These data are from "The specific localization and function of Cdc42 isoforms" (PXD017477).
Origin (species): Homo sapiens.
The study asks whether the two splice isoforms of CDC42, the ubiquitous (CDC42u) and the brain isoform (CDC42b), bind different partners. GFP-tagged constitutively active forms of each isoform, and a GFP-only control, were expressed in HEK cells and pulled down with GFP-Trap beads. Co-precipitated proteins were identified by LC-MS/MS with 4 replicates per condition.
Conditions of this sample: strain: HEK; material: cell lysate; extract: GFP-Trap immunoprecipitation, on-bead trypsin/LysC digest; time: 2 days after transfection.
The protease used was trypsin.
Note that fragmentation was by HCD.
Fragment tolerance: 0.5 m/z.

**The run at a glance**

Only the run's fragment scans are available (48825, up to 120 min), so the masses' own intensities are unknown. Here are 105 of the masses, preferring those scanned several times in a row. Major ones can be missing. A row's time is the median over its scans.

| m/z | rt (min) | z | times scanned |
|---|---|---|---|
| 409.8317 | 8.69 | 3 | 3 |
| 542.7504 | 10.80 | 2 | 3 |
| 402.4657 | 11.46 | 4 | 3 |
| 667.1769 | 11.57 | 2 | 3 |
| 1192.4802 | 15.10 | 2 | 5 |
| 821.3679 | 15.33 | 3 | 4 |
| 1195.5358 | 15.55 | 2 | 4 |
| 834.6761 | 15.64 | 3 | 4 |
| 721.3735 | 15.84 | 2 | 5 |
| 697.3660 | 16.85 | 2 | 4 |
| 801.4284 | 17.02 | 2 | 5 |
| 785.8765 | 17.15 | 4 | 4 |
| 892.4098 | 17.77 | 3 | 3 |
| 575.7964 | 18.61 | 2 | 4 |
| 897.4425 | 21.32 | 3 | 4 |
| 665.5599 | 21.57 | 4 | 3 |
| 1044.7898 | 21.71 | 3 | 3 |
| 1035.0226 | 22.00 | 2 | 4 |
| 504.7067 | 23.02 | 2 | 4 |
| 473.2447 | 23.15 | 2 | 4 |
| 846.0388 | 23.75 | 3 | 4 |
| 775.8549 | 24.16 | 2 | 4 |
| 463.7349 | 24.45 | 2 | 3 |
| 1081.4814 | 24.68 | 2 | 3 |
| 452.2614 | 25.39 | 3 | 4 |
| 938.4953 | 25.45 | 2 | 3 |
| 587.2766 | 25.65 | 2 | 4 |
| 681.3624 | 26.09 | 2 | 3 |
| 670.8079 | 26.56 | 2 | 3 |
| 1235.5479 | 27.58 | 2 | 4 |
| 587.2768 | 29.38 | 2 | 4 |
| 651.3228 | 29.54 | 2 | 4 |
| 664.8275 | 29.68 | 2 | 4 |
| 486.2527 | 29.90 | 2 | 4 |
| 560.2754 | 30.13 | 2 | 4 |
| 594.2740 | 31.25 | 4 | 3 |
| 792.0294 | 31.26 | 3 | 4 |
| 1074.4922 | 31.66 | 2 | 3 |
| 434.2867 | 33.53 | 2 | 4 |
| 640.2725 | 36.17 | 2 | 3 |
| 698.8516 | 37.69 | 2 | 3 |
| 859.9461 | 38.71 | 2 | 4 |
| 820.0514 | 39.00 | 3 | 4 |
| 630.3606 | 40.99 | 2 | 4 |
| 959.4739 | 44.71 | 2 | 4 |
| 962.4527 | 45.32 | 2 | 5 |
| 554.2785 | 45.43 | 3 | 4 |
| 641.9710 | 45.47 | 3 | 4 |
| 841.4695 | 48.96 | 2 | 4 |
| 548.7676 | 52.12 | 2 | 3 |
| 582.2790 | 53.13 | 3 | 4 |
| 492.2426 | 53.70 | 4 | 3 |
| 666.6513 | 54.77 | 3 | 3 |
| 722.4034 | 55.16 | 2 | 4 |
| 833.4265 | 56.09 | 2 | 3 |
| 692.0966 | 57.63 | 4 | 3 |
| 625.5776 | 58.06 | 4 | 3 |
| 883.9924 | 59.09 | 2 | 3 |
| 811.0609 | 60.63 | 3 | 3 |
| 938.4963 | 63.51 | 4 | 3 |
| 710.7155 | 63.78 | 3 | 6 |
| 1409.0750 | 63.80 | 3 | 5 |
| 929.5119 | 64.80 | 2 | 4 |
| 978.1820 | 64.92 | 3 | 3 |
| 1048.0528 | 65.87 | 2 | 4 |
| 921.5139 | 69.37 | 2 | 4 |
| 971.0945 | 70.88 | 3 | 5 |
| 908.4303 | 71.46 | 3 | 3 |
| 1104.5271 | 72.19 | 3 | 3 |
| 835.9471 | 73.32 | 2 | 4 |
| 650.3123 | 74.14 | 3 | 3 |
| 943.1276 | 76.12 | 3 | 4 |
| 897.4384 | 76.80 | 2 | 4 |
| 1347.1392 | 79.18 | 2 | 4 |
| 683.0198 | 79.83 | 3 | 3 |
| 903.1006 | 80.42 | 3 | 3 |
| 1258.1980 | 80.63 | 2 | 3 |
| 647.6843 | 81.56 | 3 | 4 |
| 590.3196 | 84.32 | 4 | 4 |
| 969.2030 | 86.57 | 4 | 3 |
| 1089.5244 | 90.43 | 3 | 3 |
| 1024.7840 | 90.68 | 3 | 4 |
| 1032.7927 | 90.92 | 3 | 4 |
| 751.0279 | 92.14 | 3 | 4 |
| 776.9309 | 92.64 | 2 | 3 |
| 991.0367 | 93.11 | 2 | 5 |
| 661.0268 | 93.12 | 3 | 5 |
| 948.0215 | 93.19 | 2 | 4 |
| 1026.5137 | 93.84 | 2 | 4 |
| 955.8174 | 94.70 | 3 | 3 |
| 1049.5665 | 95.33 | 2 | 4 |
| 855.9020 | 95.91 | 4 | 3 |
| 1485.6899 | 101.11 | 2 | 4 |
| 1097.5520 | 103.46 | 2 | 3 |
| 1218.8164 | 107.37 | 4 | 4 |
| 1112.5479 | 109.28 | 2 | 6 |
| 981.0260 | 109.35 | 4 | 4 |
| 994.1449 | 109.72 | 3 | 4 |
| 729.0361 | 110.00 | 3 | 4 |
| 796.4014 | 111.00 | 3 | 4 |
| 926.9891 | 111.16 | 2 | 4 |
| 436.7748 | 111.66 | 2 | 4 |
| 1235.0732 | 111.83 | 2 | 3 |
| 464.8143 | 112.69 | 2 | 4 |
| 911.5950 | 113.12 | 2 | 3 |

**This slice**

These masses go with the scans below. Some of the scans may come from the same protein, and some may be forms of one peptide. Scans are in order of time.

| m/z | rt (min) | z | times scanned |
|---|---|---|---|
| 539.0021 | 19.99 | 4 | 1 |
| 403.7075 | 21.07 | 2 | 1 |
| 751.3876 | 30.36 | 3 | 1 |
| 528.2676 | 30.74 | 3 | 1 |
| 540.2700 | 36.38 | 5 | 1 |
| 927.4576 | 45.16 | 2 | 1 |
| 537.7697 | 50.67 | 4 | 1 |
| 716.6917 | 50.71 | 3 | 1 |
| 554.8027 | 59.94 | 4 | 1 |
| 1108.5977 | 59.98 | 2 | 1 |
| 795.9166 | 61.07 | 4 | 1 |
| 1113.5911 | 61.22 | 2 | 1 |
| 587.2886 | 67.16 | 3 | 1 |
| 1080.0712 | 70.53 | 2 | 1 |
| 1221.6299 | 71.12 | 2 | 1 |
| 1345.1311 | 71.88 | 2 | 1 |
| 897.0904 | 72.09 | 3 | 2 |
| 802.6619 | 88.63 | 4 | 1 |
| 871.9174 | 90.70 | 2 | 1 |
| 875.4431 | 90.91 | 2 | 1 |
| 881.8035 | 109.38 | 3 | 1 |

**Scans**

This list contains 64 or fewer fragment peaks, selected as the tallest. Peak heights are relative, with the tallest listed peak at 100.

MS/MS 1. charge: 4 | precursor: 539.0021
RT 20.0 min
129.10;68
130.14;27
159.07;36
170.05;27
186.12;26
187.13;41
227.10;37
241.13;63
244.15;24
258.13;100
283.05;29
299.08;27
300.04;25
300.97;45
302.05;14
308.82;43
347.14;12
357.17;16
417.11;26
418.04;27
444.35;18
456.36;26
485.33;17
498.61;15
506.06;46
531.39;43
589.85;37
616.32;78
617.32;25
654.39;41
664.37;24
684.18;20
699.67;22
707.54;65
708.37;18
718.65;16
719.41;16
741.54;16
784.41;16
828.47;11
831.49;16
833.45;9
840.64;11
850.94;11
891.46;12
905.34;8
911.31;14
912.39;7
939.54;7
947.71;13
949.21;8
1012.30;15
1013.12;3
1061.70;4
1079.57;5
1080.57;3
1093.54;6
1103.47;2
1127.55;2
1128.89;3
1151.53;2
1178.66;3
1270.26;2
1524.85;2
Likeliest peptide: EQDRAHACPAVEETPMNVR, probability 0.90
From: Melatonin-related receptor (GPR50, Q13585)
Matched peaks:
187.13,b3^2
241.13,b2-17
258.13,b2
300.97,b5^2
308.82,y5^2
456.36,b8^2
531.39,b10-18^2
589.85,b11^2
616.32,y5
617.32,y5+i
654.39,b12^2
664.37,y12-18^2
718.65,b13^2
828.47,y7-18
911.31,b8
912.39,b8+i
939.54,y17-18^2
1012.30,y18^2
1079.57,b10
1080.57,b10+i
1178.66,b11

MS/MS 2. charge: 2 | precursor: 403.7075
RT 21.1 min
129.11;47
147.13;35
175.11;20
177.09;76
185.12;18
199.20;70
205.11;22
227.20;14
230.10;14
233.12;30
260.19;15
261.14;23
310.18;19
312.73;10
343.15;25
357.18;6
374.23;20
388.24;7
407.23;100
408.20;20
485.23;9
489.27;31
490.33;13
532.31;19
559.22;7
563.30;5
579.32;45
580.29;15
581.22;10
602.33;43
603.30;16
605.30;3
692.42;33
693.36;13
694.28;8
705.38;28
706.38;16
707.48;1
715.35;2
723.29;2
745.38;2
Likeliest peptide: TCLDNLK, probability 0.90
From: Ras GTPase-activating-like protein IQGAP2 (IQGAP2, Q13576)
Matched peaks:
129.11,y1-18
147.13,y1
177.09,a2
205.11,b2
260.19,y2
357.18,y3-17
374.23,y3
489.27,y4
490.33,y4+i
602.33,y5
603.30,y5+i
705.38,y6
706.38,y6+i

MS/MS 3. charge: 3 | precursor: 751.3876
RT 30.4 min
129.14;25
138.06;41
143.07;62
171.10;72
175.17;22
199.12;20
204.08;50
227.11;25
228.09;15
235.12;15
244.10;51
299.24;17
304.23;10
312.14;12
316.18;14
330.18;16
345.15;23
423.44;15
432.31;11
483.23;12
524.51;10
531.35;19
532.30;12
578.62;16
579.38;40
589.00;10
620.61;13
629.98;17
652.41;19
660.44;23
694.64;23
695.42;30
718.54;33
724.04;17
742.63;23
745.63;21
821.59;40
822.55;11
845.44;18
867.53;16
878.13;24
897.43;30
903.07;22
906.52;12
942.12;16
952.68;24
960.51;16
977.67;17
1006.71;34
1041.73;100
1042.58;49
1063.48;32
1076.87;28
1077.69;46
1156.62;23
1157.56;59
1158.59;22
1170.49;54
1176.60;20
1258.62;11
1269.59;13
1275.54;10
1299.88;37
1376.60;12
Likeliest peptide: VAAGAQIHQSLLCDNAEVKER, probability 0.90
From: Translation initiation factor eIF2B subunit epsilon (EIF2B5, Q13144)
Matched peaks:
143.07,a2
171.10,b2
175.17,y1
299.24,b4
304.23,y2
423.44,y7^2
432.31,y3
531.35,y4
589.00,y10^2
660.44,y5
718.54,y20^3
745.63,precursor-18^3
821.59,y14^2
845.44,y7
878.13,y15^2
942.12,y16^2
960.51,y8
977.67,y17^2
1041.73,y19^2
1063.48,y9
1176.60,y10
1376.60,y12

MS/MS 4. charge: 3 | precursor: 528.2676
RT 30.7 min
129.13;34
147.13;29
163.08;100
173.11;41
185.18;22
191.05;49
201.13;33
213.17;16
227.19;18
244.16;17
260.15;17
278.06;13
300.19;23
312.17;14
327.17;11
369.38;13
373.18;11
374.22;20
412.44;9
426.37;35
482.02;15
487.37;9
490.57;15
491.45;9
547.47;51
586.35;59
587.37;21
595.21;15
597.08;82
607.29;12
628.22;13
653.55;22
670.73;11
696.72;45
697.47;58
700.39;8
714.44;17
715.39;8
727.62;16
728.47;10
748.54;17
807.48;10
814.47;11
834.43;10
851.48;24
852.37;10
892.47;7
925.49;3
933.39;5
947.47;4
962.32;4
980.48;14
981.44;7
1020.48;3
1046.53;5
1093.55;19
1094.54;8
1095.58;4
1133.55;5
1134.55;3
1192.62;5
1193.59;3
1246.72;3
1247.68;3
Likeliest peptide: SCSLVLEHQPDNIK, probability 0.90
From: Peptidyl-prolyl cis-trans isomerase FKBP8 (FKBP8, Q14318)
Matched peaks:
129.13,y1-18
147.13,y1
163.08,a2
173.11,b2-18
191.05,b2
260.15,y2
278.06,b3
373.18,b4-18
374.22,y3
426.37,y7^2
547.47,y9^2
586.35,y5
587.37,y5+i
597.08,y10^2
653.55,y11^2 or b12-18^2
696.72,y12^2
714.44,y6
715.39,y6+i
748.54,y13^2
834.43,y7-17
851.48,y7
852.37,y7+i
980.48,y8
981.44,y8+i
1093.55,y9
1192.62,y10
1193.59,y10+i

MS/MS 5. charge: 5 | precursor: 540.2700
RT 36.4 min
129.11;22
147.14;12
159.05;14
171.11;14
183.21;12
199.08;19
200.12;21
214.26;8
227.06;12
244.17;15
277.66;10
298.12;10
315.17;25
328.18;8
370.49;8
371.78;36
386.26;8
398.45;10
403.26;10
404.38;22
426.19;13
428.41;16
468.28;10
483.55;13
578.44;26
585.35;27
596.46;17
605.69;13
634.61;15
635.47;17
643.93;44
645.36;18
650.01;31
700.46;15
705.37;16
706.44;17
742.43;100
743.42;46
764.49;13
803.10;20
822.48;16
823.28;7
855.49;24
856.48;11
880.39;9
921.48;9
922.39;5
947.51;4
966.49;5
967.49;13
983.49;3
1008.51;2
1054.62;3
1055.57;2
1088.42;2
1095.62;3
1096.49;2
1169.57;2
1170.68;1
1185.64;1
Likeliest peptide: TPEEMKHSQSMIEDAQLPLEQKK, probability 0.99
From: Ras GTPase-activating-like protein IQGAP2 (IQGAP2, Q13576)
Matched peaks:
129.11,y1-18
147.14,y1
171.11,a2
199.08,b2
328.18,b3
371.78,y6^2
386.26,y3-17
403.26,y3
428.41,y7^2
578.44,b10^2
585.35,y10^2
643.93,b11^2
645.36,y5
650.01,y11^2
700.46,b12^2
706.44,y12^2
742.43,y6
743.42,y6+i
822.48,b14^2
855.49,y7
856.48,y7+i
966.49,y8-17
983.49,y8
1054.62,y9
1055.57,y9+i
1169.57,y10
1170.68,y10+i

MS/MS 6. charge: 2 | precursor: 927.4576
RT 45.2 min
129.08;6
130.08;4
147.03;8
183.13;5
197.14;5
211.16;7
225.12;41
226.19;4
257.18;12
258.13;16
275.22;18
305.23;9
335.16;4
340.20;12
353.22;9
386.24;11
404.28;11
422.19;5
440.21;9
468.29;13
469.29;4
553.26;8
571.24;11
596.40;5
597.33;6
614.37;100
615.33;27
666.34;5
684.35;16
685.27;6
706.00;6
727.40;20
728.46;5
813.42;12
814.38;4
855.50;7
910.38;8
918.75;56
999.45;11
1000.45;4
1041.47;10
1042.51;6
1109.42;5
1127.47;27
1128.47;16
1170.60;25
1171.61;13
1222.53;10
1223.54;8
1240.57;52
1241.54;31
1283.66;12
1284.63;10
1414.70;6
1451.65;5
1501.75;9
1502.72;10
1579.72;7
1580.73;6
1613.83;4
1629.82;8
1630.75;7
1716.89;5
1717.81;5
Likeliest peptide: HSQSMIEDAQLPLEQK, probability 0.99
From: Ras GTPase-activating-like protein IQGAP2 (IQGAP2, Q13576)
Matched peaks:
129.08,y1-18
147.03,y1
197.14,a2
225.12,b2
257.18,y2-18
258.13,y2-17
275.22,y2
335.16,b3-18
353.22,b3
386.24,y3-18
404.28,y3
422.19,b4-18
440.21,b4
553.26,b5-18
571.24,b5
596.40,y5-18
597.33,y5-17
614.37,y5
615.33,y5+i
666.34,b6-18
684.35,b6
685.27,b6+i
727.40,y6
728.46,y6+i
813.42,b7
814.38,b7+i
855.50,y7
910.38,b8-18
918.75,precursor-18^2
999.45,b9
1000.45,b9+i
1041.47,y9
1042.51,y9+i
1109.42,b10-18
1127.47,b10
1128.47,b10+i
1170.60,y10
1171.61,y10+i
1222.53,b11-18
1240.57,b11
1241.54,b11+i
1283.66,y11
1284.63,y11+i
1414.70,y12
1501.75,y13
1502.72,y13+i
1579.72,b14
1580.73,b14+i
1629.82,y14
1630.75,y14+i
1716.89,y15
1717.81,y15+i

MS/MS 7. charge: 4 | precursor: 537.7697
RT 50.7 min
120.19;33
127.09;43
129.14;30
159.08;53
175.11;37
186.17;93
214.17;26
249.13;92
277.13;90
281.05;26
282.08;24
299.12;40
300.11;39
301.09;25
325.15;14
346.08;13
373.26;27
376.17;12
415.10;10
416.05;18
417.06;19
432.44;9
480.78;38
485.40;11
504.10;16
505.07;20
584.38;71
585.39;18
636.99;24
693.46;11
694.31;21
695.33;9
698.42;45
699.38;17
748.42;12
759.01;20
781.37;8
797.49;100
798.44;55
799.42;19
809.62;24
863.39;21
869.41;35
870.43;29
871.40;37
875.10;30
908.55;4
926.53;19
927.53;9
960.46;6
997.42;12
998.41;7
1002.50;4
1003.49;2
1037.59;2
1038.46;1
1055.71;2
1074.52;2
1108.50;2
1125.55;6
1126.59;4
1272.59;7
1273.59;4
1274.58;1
Likeliest peptide: NVSVMTMIFKESSPSHPTR, probability 0.99
From: Translation initiation factor eIF2B subunit epsilon (EIF2B5, Q13144)
Matched peaks:
120.19,imm F
175.11,y1
186.17,a2
214.17,b2
299.12,y5^2
373.26,y3
376.17,y10^3
636.99,y11^2
693.46,y12^2
694.31,y6
695.33,y6+i
759.01,y13^2
781.37,y7
809.62,y14^2
875.10,y15^2
997.42,y9
998.41,y9+i
1125.55,y10
1126.59,y10+i
1272.59,y11
1273.59,y11+i

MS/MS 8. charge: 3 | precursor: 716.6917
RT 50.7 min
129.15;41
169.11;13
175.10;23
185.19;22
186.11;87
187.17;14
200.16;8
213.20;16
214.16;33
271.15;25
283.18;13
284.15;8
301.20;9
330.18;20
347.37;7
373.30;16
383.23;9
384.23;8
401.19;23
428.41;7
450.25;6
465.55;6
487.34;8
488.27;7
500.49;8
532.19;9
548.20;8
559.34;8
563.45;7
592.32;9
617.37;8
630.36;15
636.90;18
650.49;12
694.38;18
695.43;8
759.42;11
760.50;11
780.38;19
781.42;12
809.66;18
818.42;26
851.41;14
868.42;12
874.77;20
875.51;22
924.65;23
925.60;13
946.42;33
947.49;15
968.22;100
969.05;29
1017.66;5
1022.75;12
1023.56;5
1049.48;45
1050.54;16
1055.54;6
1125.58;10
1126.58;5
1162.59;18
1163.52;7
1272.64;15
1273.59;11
The same neutral mass as scan 7, at another charge and at about the same time. The peaks in common include that scan's y1, y3, y6, y7, y10, y11, y11^2 and y14^2.
Likeliest peptide: NVSVMTMIFKESSPSHPTR, probability 0.99
From: Translation initiation factor eIF2B subunit epsilon (EIF2B5, Q13144)
Matched peaks:
175.10,y1
186.11,a2
214.16,b2
283.18,b3-18
301.20,b3
373.30,y3
383.23,b4-17
563.45,y10^2
636.90,y11^2
694.38,y6
695.43,y6+i
781.42,y7
809.66,y14^2
851.41,y8-17
868.42,y8
924.65,y16^2
968.22,y17^2
1017.66,y18^2
1023.56,b9
1125.58,y10
1126.58,y10+i
1272.64,y11
1273.59,y11+i

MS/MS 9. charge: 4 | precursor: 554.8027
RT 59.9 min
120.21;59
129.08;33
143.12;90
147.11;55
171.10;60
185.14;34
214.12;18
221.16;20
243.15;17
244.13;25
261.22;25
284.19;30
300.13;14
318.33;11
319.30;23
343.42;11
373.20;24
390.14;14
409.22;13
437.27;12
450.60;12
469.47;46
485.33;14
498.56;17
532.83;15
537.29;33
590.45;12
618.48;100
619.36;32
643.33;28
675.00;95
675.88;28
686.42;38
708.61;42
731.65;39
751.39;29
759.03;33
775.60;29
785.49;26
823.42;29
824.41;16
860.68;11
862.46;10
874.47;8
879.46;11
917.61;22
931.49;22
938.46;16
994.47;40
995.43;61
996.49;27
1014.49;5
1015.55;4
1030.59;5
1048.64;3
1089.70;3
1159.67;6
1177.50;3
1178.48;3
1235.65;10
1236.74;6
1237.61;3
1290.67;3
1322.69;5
Likeliest peptide: GLLVNEEILGNQIHMHVTAK, probability 0.99
From: Translation initiation factor eIF2B subunit epsilon (EIF2B5, Q13144)
Matched peaks:
129.08,y1-18
143.12,a2
147.11,y1
171.10,b2
284.19,b3
319.30,y3
450.60,y12^3
532.83,y9^2
537.29,y5-18
618.48,y11^2
675.00,y12^2
686.42,y6
731.65,y13^2
823.42,y7
824.41,y7+i
860.68,y15^2
917.61,y16^2
1014.49,y18-18^2
1235.65,y11
1236.74,y11+i

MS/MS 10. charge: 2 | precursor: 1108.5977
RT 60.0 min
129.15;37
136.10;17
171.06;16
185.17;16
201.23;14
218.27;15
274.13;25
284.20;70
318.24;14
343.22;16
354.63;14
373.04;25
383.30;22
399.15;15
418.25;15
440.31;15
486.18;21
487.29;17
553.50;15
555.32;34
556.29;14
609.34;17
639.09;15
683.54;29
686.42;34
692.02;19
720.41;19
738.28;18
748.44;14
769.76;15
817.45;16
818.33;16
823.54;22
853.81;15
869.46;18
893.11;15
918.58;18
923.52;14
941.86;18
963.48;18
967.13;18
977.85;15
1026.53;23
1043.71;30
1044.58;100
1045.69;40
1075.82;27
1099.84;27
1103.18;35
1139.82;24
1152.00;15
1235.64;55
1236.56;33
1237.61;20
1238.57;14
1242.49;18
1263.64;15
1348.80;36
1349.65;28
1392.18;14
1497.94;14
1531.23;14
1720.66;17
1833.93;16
Same neutral mass as scan 9, in a different charge state and at about the same time. The peaks in common include scan 9's b2, b3, y6, y7 and y11.
Likeliest peptide: GLLVNEEILGNQIHMHVTAK, probability 0.99
From: Translation initiation factor eIF2B subunit epsilon (EIF2B5, Q13144)
Matched peaks:
129.15,y1-18
171.06,b2
201.23,y2-17
218.27,y2
284.20,b3
383.30,b4
418.25,y4
555.32,y5
556.29,y5+i
609.34,b6-17
686.42,y6
738.28,b7-17
823.54,y7
918.58,y8-18
967.13,y17^2
1099.84,precursor-18^2
1235.64,y11
1236.56,y11+i
1263.64,b12-17
1348.80,y12
1349.65,y12+i
1833.93,y16

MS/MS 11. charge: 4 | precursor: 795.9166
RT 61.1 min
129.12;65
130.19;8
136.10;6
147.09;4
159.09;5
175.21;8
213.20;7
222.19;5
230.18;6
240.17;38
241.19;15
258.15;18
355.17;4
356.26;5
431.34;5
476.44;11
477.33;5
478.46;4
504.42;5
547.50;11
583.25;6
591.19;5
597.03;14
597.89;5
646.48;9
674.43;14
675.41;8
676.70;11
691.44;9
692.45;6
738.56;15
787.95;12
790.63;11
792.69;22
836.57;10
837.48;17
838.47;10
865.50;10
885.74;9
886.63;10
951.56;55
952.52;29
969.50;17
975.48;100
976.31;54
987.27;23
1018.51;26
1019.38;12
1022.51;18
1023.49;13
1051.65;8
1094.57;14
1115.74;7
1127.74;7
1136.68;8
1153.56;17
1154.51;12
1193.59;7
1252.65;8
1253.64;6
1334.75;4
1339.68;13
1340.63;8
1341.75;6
Likeliest peptide: KEPAWRPSGIPEKDLHSVMAPYFLQQR, probability 0.99
From: Polyamine-modulated factor 1 (PMF1, Q6P1K2)
Matched peaks:
136.10,imm Y
159.09,imm W
175.21,y1
230.18,a2
240.17,b2-18
258.15,b2
355.17,b3
431.34,y3
476.44,y7^2
674.43,y5-17
676.70,b18^3
691.44,y5
837.48,a7 or y6-17
865.50,b7
951.56,y7
975.48,y25^3
1018.51,y26^3
1022.51,y8
1023.49,y8+i
1094.57,a10
1115.74,b20^2
1153.56,y9
1154.51,y9+i
1252.65,y10
1253.64,y10+i
1339.68,y11
1340.63,y11+i

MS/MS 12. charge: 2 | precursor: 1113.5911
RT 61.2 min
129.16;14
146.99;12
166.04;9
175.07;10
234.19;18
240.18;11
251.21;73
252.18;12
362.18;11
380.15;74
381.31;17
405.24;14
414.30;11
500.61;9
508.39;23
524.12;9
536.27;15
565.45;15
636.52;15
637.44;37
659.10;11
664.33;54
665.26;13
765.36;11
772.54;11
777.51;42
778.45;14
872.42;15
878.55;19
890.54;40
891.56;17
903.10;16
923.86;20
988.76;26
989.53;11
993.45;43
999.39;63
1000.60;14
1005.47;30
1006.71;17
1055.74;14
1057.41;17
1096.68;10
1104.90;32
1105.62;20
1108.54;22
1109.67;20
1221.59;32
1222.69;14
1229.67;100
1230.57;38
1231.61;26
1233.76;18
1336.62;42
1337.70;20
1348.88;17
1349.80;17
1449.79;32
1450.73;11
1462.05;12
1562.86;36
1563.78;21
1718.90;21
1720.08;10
Likeliest peptide: LHEKGVLLDIDDLQTNQFK, probability 0.99
From: Ras GTPase-activating-like protein IQGAP2 (IQGAP2, Q13576)
Matched peaks:
129.16,y1-18
146.99,y1
251.21,b2
362.18,b3-18
380.15,b3
381.31,b3+i
405.24,y3-17
508.39,b4
536.27,y4
565.45,b5
637.44,y5
664.33,b6
665.26,b6+i
765.36,y6
777.51,b7
778.45,b7+i
872.42,b8-18
878.55,y7
890.54,b8
891.56,b8+i
903.10,b16^2
988.76,y17^2
993.45,y8
1005.47,b9
1104.90,precursor-18^2
1108.54,y9
1221.59,y10
1222.69,y10+i
1233.76,b11
1336.62,y11
1337.70,y11+i
1449.79,y12
1450.73,y12+i
1562.86,y13
1563.78,y13+i
1718.90,y15
1720.08,y15+i

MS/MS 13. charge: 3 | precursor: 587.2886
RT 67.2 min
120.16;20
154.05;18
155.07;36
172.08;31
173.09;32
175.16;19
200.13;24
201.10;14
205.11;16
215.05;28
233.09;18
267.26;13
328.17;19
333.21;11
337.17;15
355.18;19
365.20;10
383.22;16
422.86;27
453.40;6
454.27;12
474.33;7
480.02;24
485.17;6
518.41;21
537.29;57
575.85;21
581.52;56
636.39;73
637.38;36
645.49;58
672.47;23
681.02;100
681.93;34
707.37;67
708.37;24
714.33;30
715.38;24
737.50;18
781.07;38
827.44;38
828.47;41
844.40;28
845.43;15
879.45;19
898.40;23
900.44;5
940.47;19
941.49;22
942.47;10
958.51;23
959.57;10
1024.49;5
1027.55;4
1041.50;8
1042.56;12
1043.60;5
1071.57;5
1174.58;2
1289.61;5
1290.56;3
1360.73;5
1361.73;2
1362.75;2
Likeliest peptide: QASLADCLNHAVGFASR, probability 0.90
From: Exportin-T (XPOT, O43592)
Matched peaks:
120.16,imm F
172.08,a2
175.16,y1
200.13,b2
333.21,y3
383.22,b4-17
422.86,y8^2
453.40,b5-18
454.27,b5-17 or y13^3
480.02,y9^2
518.41,b10-18^2
537.29,y5
581.52,precursor-18^3
636.39,y6
637.38,y6+i
645.49,y12^2
681.02,y13^2
707.37,y7
708.37,y7+i
714.33,b14^2
737.50,y14^2
781.07,y15^2
827.44,y8-17
844.40,y8
845.43,y8+i
898.40,b9-18
940.47,y9-18
941.49,y9-17
942.47,y9-17+i
958.51,y9
959.57,y9+i
1071.57,y10
1174.58,y11
1289.61,y12
1290.56,y12+i
1360.73,y13
1361.73,y13+i

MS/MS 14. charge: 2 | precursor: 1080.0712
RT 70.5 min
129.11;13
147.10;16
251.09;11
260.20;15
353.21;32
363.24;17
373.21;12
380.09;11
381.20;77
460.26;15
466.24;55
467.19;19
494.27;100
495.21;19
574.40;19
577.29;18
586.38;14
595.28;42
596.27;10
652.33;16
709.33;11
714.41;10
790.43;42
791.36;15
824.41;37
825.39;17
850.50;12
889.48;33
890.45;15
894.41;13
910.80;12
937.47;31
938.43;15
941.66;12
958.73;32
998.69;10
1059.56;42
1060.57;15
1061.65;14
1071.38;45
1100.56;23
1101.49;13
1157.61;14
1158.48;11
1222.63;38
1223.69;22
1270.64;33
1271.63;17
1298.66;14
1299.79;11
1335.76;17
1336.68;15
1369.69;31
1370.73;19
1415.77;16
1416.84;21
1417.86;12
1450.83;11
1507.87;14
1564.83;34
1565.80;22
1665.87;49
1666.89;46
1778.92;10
Likeliest peptide: VGSHITGGDIYGIVSENSLIK, probability 0.99
From: V-type proton ATPase catalytic subunit A (ATP6V1A, P38606)
Matched peaks:
129.11,a2 or y1-18
147.10,y1
260.20,y2
353.21,a4
363.24,b4-18
373.21,y3
381.20,b4
460.26,y4
466.24,a5
494.27,b5
495.21,b5+i
574.40,y5
577.29,b6-18
595.28,b6
596.27,b6+i
652.33,b7
709.33,b8
790.43,y7
791.36,y7+i
824.41,b9
825.39,b9+i
850.50,b17^2
889.48,y8
890.45,y8+i
937.47,b10
938.43,b10+i
958.73,y18^2
1059.56,y10
1060.57,y10+i
1071.38,precursor-18^2
1100.56,b11
1101.49,b11+i
1157.61,b12
1158.48,b12+i
1222.63,y11
1223.69,y11+i
1270.64,b13
1271.63,b13+i
1335.76,y12
1336.68,y12+i
1369.69,b14
1370.73,b14+i
1450.83,y13
1507.87,y14
1564.83,y15
1565.80,y15+i
1665.87,y16
1666.89,y16+i
1778.92,y17

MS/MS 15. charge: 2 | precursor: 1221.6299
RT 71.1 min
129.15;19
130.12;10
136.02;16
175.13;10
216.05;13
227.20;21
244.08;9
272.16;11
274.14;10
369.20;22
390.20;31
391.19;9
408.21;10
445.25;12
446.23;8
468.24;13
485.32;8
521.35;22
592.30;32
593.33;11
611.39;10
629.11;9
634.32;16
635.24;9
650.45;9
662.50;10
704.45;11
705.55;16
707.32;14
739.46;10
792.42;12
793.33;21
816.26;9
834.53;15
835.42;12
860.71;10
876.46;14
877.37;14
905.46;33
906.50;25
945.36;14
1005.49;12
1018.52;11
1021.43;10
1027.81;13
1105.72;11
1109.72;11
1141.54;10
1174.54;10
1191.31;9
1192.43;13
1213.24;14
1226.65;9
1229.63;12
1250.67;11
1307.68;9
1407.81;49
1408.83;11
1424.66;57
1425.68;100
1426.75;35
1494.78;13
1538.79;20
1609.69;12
Likeliest peptide: LLYMLAEALPVSHGAHFSGDVSK, probability 0.99
From: Exportin-T (XPOT, O43592)
Matched peaks:
129.15,y1-18
136.02,imm Y
227.20,b2
390.20,b3
391.19,b3+i
521.35,b4
592.30,y6
593.33,y6+i
634.32,b5
635.24,b5+i
705.55,b6
739.46,y7
834.53,b7
876.46,y8
905.46,b8
1018.52,b9
1141.54,y11
1424.66,y14

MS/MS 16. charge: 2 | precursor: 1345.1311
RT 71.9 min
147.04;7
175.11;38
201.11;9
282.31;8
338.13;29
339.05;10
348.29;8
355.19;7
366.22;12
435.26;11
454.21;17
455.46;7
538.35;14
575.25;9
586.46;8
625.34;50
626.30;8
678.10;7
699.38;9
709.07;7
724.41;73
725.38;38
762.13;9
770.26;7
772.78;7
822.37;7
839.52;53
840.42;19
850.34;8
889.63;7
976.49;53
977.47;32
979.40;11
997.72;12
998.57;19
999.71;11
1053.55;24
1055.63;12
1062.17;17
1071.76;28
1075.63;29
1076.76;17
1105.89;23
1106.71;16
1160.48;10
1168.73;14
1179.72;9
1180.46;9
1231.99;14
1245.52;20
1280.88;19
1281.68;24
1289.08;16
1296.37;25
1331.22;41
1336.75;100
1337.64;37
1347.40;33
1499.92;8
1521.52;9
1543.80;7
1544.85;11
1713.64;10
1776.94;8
Likeliest peptide: unassigned

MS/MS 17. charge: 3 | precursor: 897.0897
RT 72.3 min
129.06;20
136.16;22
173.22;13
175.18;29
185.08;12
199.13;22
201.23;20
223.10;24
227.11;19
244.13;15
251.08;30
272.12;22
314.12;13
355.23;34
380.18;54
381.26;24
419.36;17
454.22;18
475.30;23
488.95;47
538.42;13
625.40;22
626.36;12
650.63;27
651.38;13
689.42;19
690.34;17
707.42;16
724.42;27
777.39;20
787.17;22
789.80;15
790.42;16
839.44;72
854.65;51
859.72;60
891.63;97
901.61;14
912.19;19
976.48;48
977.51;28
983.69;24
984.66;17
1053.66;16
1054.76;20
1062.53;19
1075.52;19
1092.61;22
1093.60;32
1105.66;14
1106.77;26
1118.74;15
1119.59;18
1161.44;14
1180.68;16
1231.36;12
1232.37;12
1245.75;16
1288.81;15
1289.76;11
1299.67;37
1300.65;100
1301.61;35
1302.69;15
Likeliest peptide: ISM[+15.9949]FCHVEPE[-18.0106]QVICVHDVSSIYR, probability 0.15; ISM[+15.9949]FCHVE[-18.0106]PEQVICVHDVSSIYR, probability 0.15; IS[-18.0106]M[+15.9949]FCHVEPEQVICVHDVSSIYR, probability 0.10; none of these, probability 0.60
Same sequence; the site is what is uncertain.
From: CTP synthase 1 (CTPS1, P17812), if the peptide is right
Matched peaks (best match):
136.16,imm Y
173.22,a2
175.18,y1
201.23,b2
488.95,y8^2
538.42,y4 or y9^2
625.40,y5
724.42,y6
839.44,y7
859.72,y22^3
976.48,y8
977.51,y8+i
983.69,b17^2
1075.52,y9
1288.81,y22^2
1299.67,b11

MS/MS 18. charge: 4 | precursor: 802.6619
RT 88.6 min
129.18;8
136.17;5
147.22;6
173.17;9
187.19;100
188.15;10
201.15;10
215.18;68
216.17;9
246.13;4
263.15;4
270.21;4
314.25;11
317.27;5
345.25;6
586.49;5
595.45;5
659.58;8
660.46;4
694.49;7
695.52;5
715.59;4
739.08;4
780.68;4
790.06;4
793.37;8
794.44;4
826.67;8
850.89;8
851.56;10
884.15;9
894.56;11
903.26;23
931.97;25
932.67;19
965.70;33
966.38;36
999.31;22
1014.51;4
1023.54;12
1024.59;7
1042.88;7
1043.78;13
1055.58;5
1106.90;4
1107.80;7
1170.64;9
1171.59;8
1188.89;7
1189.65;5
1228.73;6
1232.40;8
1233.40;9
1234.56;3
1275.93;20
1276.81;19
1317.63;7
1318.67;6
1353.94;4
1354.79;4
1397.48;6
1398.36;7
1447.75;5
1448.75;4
Likeliest peptide: TLVTSGVSSYQHTSVTLEFFETVVRYEK, probability 0.99
From: Exportin-T (XPOT, O43592)
Matched peaks:
129.18,y1-18
136.17,imm Y
147.22,y1
187.19,a2
215.18,b2
314.25,b3
595.45,y4
659.58,y10^2
694.49,y5
780.68,y12^2
850.89,y21^3
884.15,y22^3
894.56,y7
903.26,y23^3
931.97,y24^3
965.70,y25^3 or y16-18^2
1023.54,y8
1024.59,y8+i
1170.64,y9
1171.59,y9+i
1188.89,y19^2
1232.40,y20^2
1275.93,y21^2
1317.63,y10
1318.67,y10+i
1353.94,y23^2
1397.48,y24^2
1447.75,y25^2
1448.75,b14

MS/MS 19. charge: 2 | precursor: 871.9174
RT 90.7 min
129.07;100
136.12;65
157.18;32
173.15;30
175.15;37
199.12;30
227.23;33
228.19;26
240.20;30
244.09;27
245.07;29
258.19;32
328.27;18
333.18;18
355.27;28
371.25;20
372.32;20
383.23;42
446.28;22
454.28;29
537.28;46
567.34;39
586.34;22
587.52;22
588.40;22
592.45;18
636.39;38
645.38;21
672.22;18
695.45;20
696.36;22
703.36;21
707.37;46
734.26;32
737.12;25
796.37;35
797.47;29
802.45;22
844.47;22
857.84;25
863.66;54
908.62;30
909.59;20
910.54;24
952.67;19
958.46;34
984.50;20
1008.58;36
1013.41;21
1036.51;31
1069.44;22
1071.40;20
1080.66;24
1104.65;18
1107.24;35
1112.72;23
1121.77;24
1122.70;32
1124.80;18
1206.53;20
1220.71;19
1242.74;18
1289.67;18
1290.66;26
Compared with scan 13, the neutral mass is about 17.02 Da lighter. Shared peaks include that scan's y3, y5, y6, y7, y8, y9, y12 and y12^2.
Likeliest peptide: [-17.0265]-QASLADCLNHAVGFASR, probability 0.90
From: Exportin-T (XPOT, O43592)
Matched peaks:
157.18,y1-18
175.15,y1
244.09,y2-18
245.07,y2-17
333.18,y3
355.27,a4
383.23,b4
454.28,b5
537.28,y5
636.39,y6
645.38,y12^2
672.22,b7
707.37,y7
844.47,y8
958.46,y9
1036.51,b10
1206.53,b12
1289.67,y12

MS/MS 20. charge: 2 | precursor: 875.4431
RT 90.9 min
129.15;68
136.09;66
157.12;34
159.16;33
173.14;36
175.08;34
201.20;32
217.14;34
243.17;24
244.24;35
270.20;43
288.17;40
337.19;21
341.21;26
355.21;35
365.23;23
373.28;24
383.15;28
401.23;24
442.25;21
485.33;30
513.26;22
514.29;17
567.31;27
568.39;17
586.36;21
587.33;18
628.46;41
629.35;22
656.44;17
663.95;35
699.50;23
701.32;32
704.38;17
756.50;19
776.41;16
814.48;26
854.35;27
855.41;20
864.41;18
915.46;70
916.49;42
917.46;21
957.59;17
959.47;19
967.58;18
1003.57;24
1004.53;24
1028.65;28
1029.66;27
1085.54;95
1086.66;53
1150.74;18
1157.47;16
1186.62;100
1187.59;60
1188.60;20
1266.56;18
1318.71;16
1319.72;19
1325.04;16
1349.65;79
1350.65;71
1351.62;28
Likeliest peptide: EASIYTGITLSEYFR, probability 0.90
From: V-type proton ATPase catalytic subunit A (ATP6V1A, P38606)
Matched peaks:
136.09,imm Y
157.12,y1-18
173.14,a2
175.08,y1
201.20,b2
270.20,b3-18
288.17,b3
373.28,a4
383.15,b4-18
401.23,b4
485.33,y3
701.32,y5
704.38,b7-18
814.48,y6
915.46,y7
916.49,y7+i
1028.65,y8
1085.54,y9
1086.66,y9+i
1186.62,y10
1187.59,y10+i
1349.65,y11
1350.65,y11+i

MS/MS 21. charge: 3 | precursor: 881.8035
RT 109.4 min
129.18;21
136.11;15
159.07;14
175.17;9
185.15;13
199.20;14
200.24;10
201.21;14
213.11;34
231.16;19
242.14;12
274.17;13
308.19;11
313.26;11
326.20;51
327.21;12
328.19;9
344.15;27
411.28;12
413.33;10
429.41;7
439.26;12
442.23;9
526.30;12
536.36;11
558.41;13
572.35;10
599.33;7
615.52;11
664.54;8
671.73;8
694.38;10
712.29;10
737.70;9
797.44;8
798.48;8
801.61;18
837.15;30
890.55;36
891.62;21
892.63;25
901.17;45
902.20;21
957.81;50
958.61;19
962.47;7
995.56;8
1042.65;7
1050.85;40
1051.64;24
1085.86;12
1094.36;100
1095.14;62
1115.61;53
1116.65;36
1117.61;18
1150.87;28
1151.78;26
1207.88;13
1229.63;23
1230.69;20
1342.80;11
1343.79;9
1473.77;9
Likeliest peptide: ETLISWLQAQMLNPQPEKTFIR, probability 0.99
From: Exportin-T (XPOT, O43592)
Matched peaks:
159.07,imm W
175.17,y1
213.11,b2-18
231.16,b2
326.20,b3-18
344.15,b3
429.41,a4
439.26,b4-18
526.30,b5-18
536.36,y4
558.41,y9^2 or y14^3
615.52,y10^2
664.54,y5
671.73,y11^2
712.29,b6-18
737.70,y12^2
801.61,y13^2
837.15,y14^2
890.55,y7
891.62,y7+i
901.17,y15^2
957.81,y16^2
1042.65,b9
1050.85,y17^2
1094.36,y18^2
1115.61,y9
1116.65,y9+i
1150.87,y19^2
1229.63,y10
1230.69,y10+i
1342.80,y11
1343.79,y11+i
1473.77,y12

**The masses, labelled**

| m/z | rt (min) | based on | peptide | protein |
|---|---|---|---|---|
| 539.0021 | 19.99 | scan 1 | EQDRAHACPAVEETPMNVR | GPR50 |
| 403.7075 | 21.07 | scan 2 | TCLDNLK | IQGAP2 |
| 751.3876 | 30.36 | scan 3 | VAAGAQIHQSLLCDNAEVKER | EIF2B5 |
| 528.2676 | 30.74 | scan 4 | SCSLVLEHQPDNIK | FKBP8 |
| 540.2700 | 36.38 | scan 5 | TPEEMKHSQSMIEDAQLPLEQKK | IQGAP2 |
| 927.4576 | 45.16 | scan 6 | HSQSMIEDAQLPLEQK | IQGAP2 |
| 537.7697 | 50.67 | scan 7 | NVSVMTMIFKESSPSHPTR | EIF2B5 |
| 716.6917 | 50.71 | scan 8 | NVSVMTMIFKESSPSHPTR | EIF2B5 |
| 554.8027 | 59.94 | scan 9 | GLLVNEEILGNQIHMHVTAK | EIF2B5 |
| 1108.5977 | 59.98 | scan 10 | GLLVNEEILGNQIHMHVTAK | EIF2B5 |
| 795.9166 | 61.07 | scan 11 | KEPAWRPSGIPEKDLHSVMAPYFLQQR | PMF1 |
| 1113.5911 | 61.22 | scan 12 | LHEKGVLLDIDDLQTNQFK | IQGAP2 |
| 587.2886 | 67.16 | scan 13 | QASLADCLNHAVGFASR | XPOT |
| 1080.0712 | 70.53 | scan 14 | VGSHITGGDIYGIVSENSLIK | ATP6V1A |
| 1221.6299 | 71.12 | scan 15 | LLYMLAEALPVSHGAHFSGDVSK | XPOT |
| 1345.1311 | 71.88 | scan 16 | not assigned | - |
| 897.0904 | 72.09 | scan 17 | ISM[+15.9949]FCHVEPE[-18.0106]QVICVHDVSSIYR (only a guess) | CTPS1, if the peptide is right |
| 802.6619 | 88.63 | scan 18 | TLVTSGVSSYQHTSVTLEFFETVVRYEK | XPOT |
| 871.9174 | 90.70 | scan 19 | [-17.0265]-QASLADCLNHAVGFASR | XPOT |
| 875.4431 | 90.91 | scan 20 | EASIYTGITLSEYFR | ATP6V1A |
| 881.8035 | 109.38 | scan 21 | ETLISWLQAQMLNPQPEKTFIR | XPOT |

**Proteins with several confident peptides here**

- Scans 2, 5, 6 and 12: 4 peptides of Ras GTPase-activating-like protein IQGAP2 (IQGAP2, Q13576). These scans cover residues 1349-1371, 1448-1454 and 1486-1504 of its 1575 residues.
- Scans 3, 7, 8, 9 and 10: 3 peptides of Translation initiation factor eIF2B subunit epsilon (EIF2B5, Q13144). These scans cover residues 177-195, 275-294 and 402-422 of its 721 residues.
- Scans 13, 15, 18, 19 and 21: 4 peptides of Exportin-T (XPOT, O43592). These scans cover residues 81-102, 452-474, 484-511 and 644-660 of its 962 residues.
- Scans 14 and 20: 2 peptides of V-type proton ATPase catalytic subunit A (ATP6V1A, P38606). These scans cover residues 143-163 and 324-338 of its 617 residues.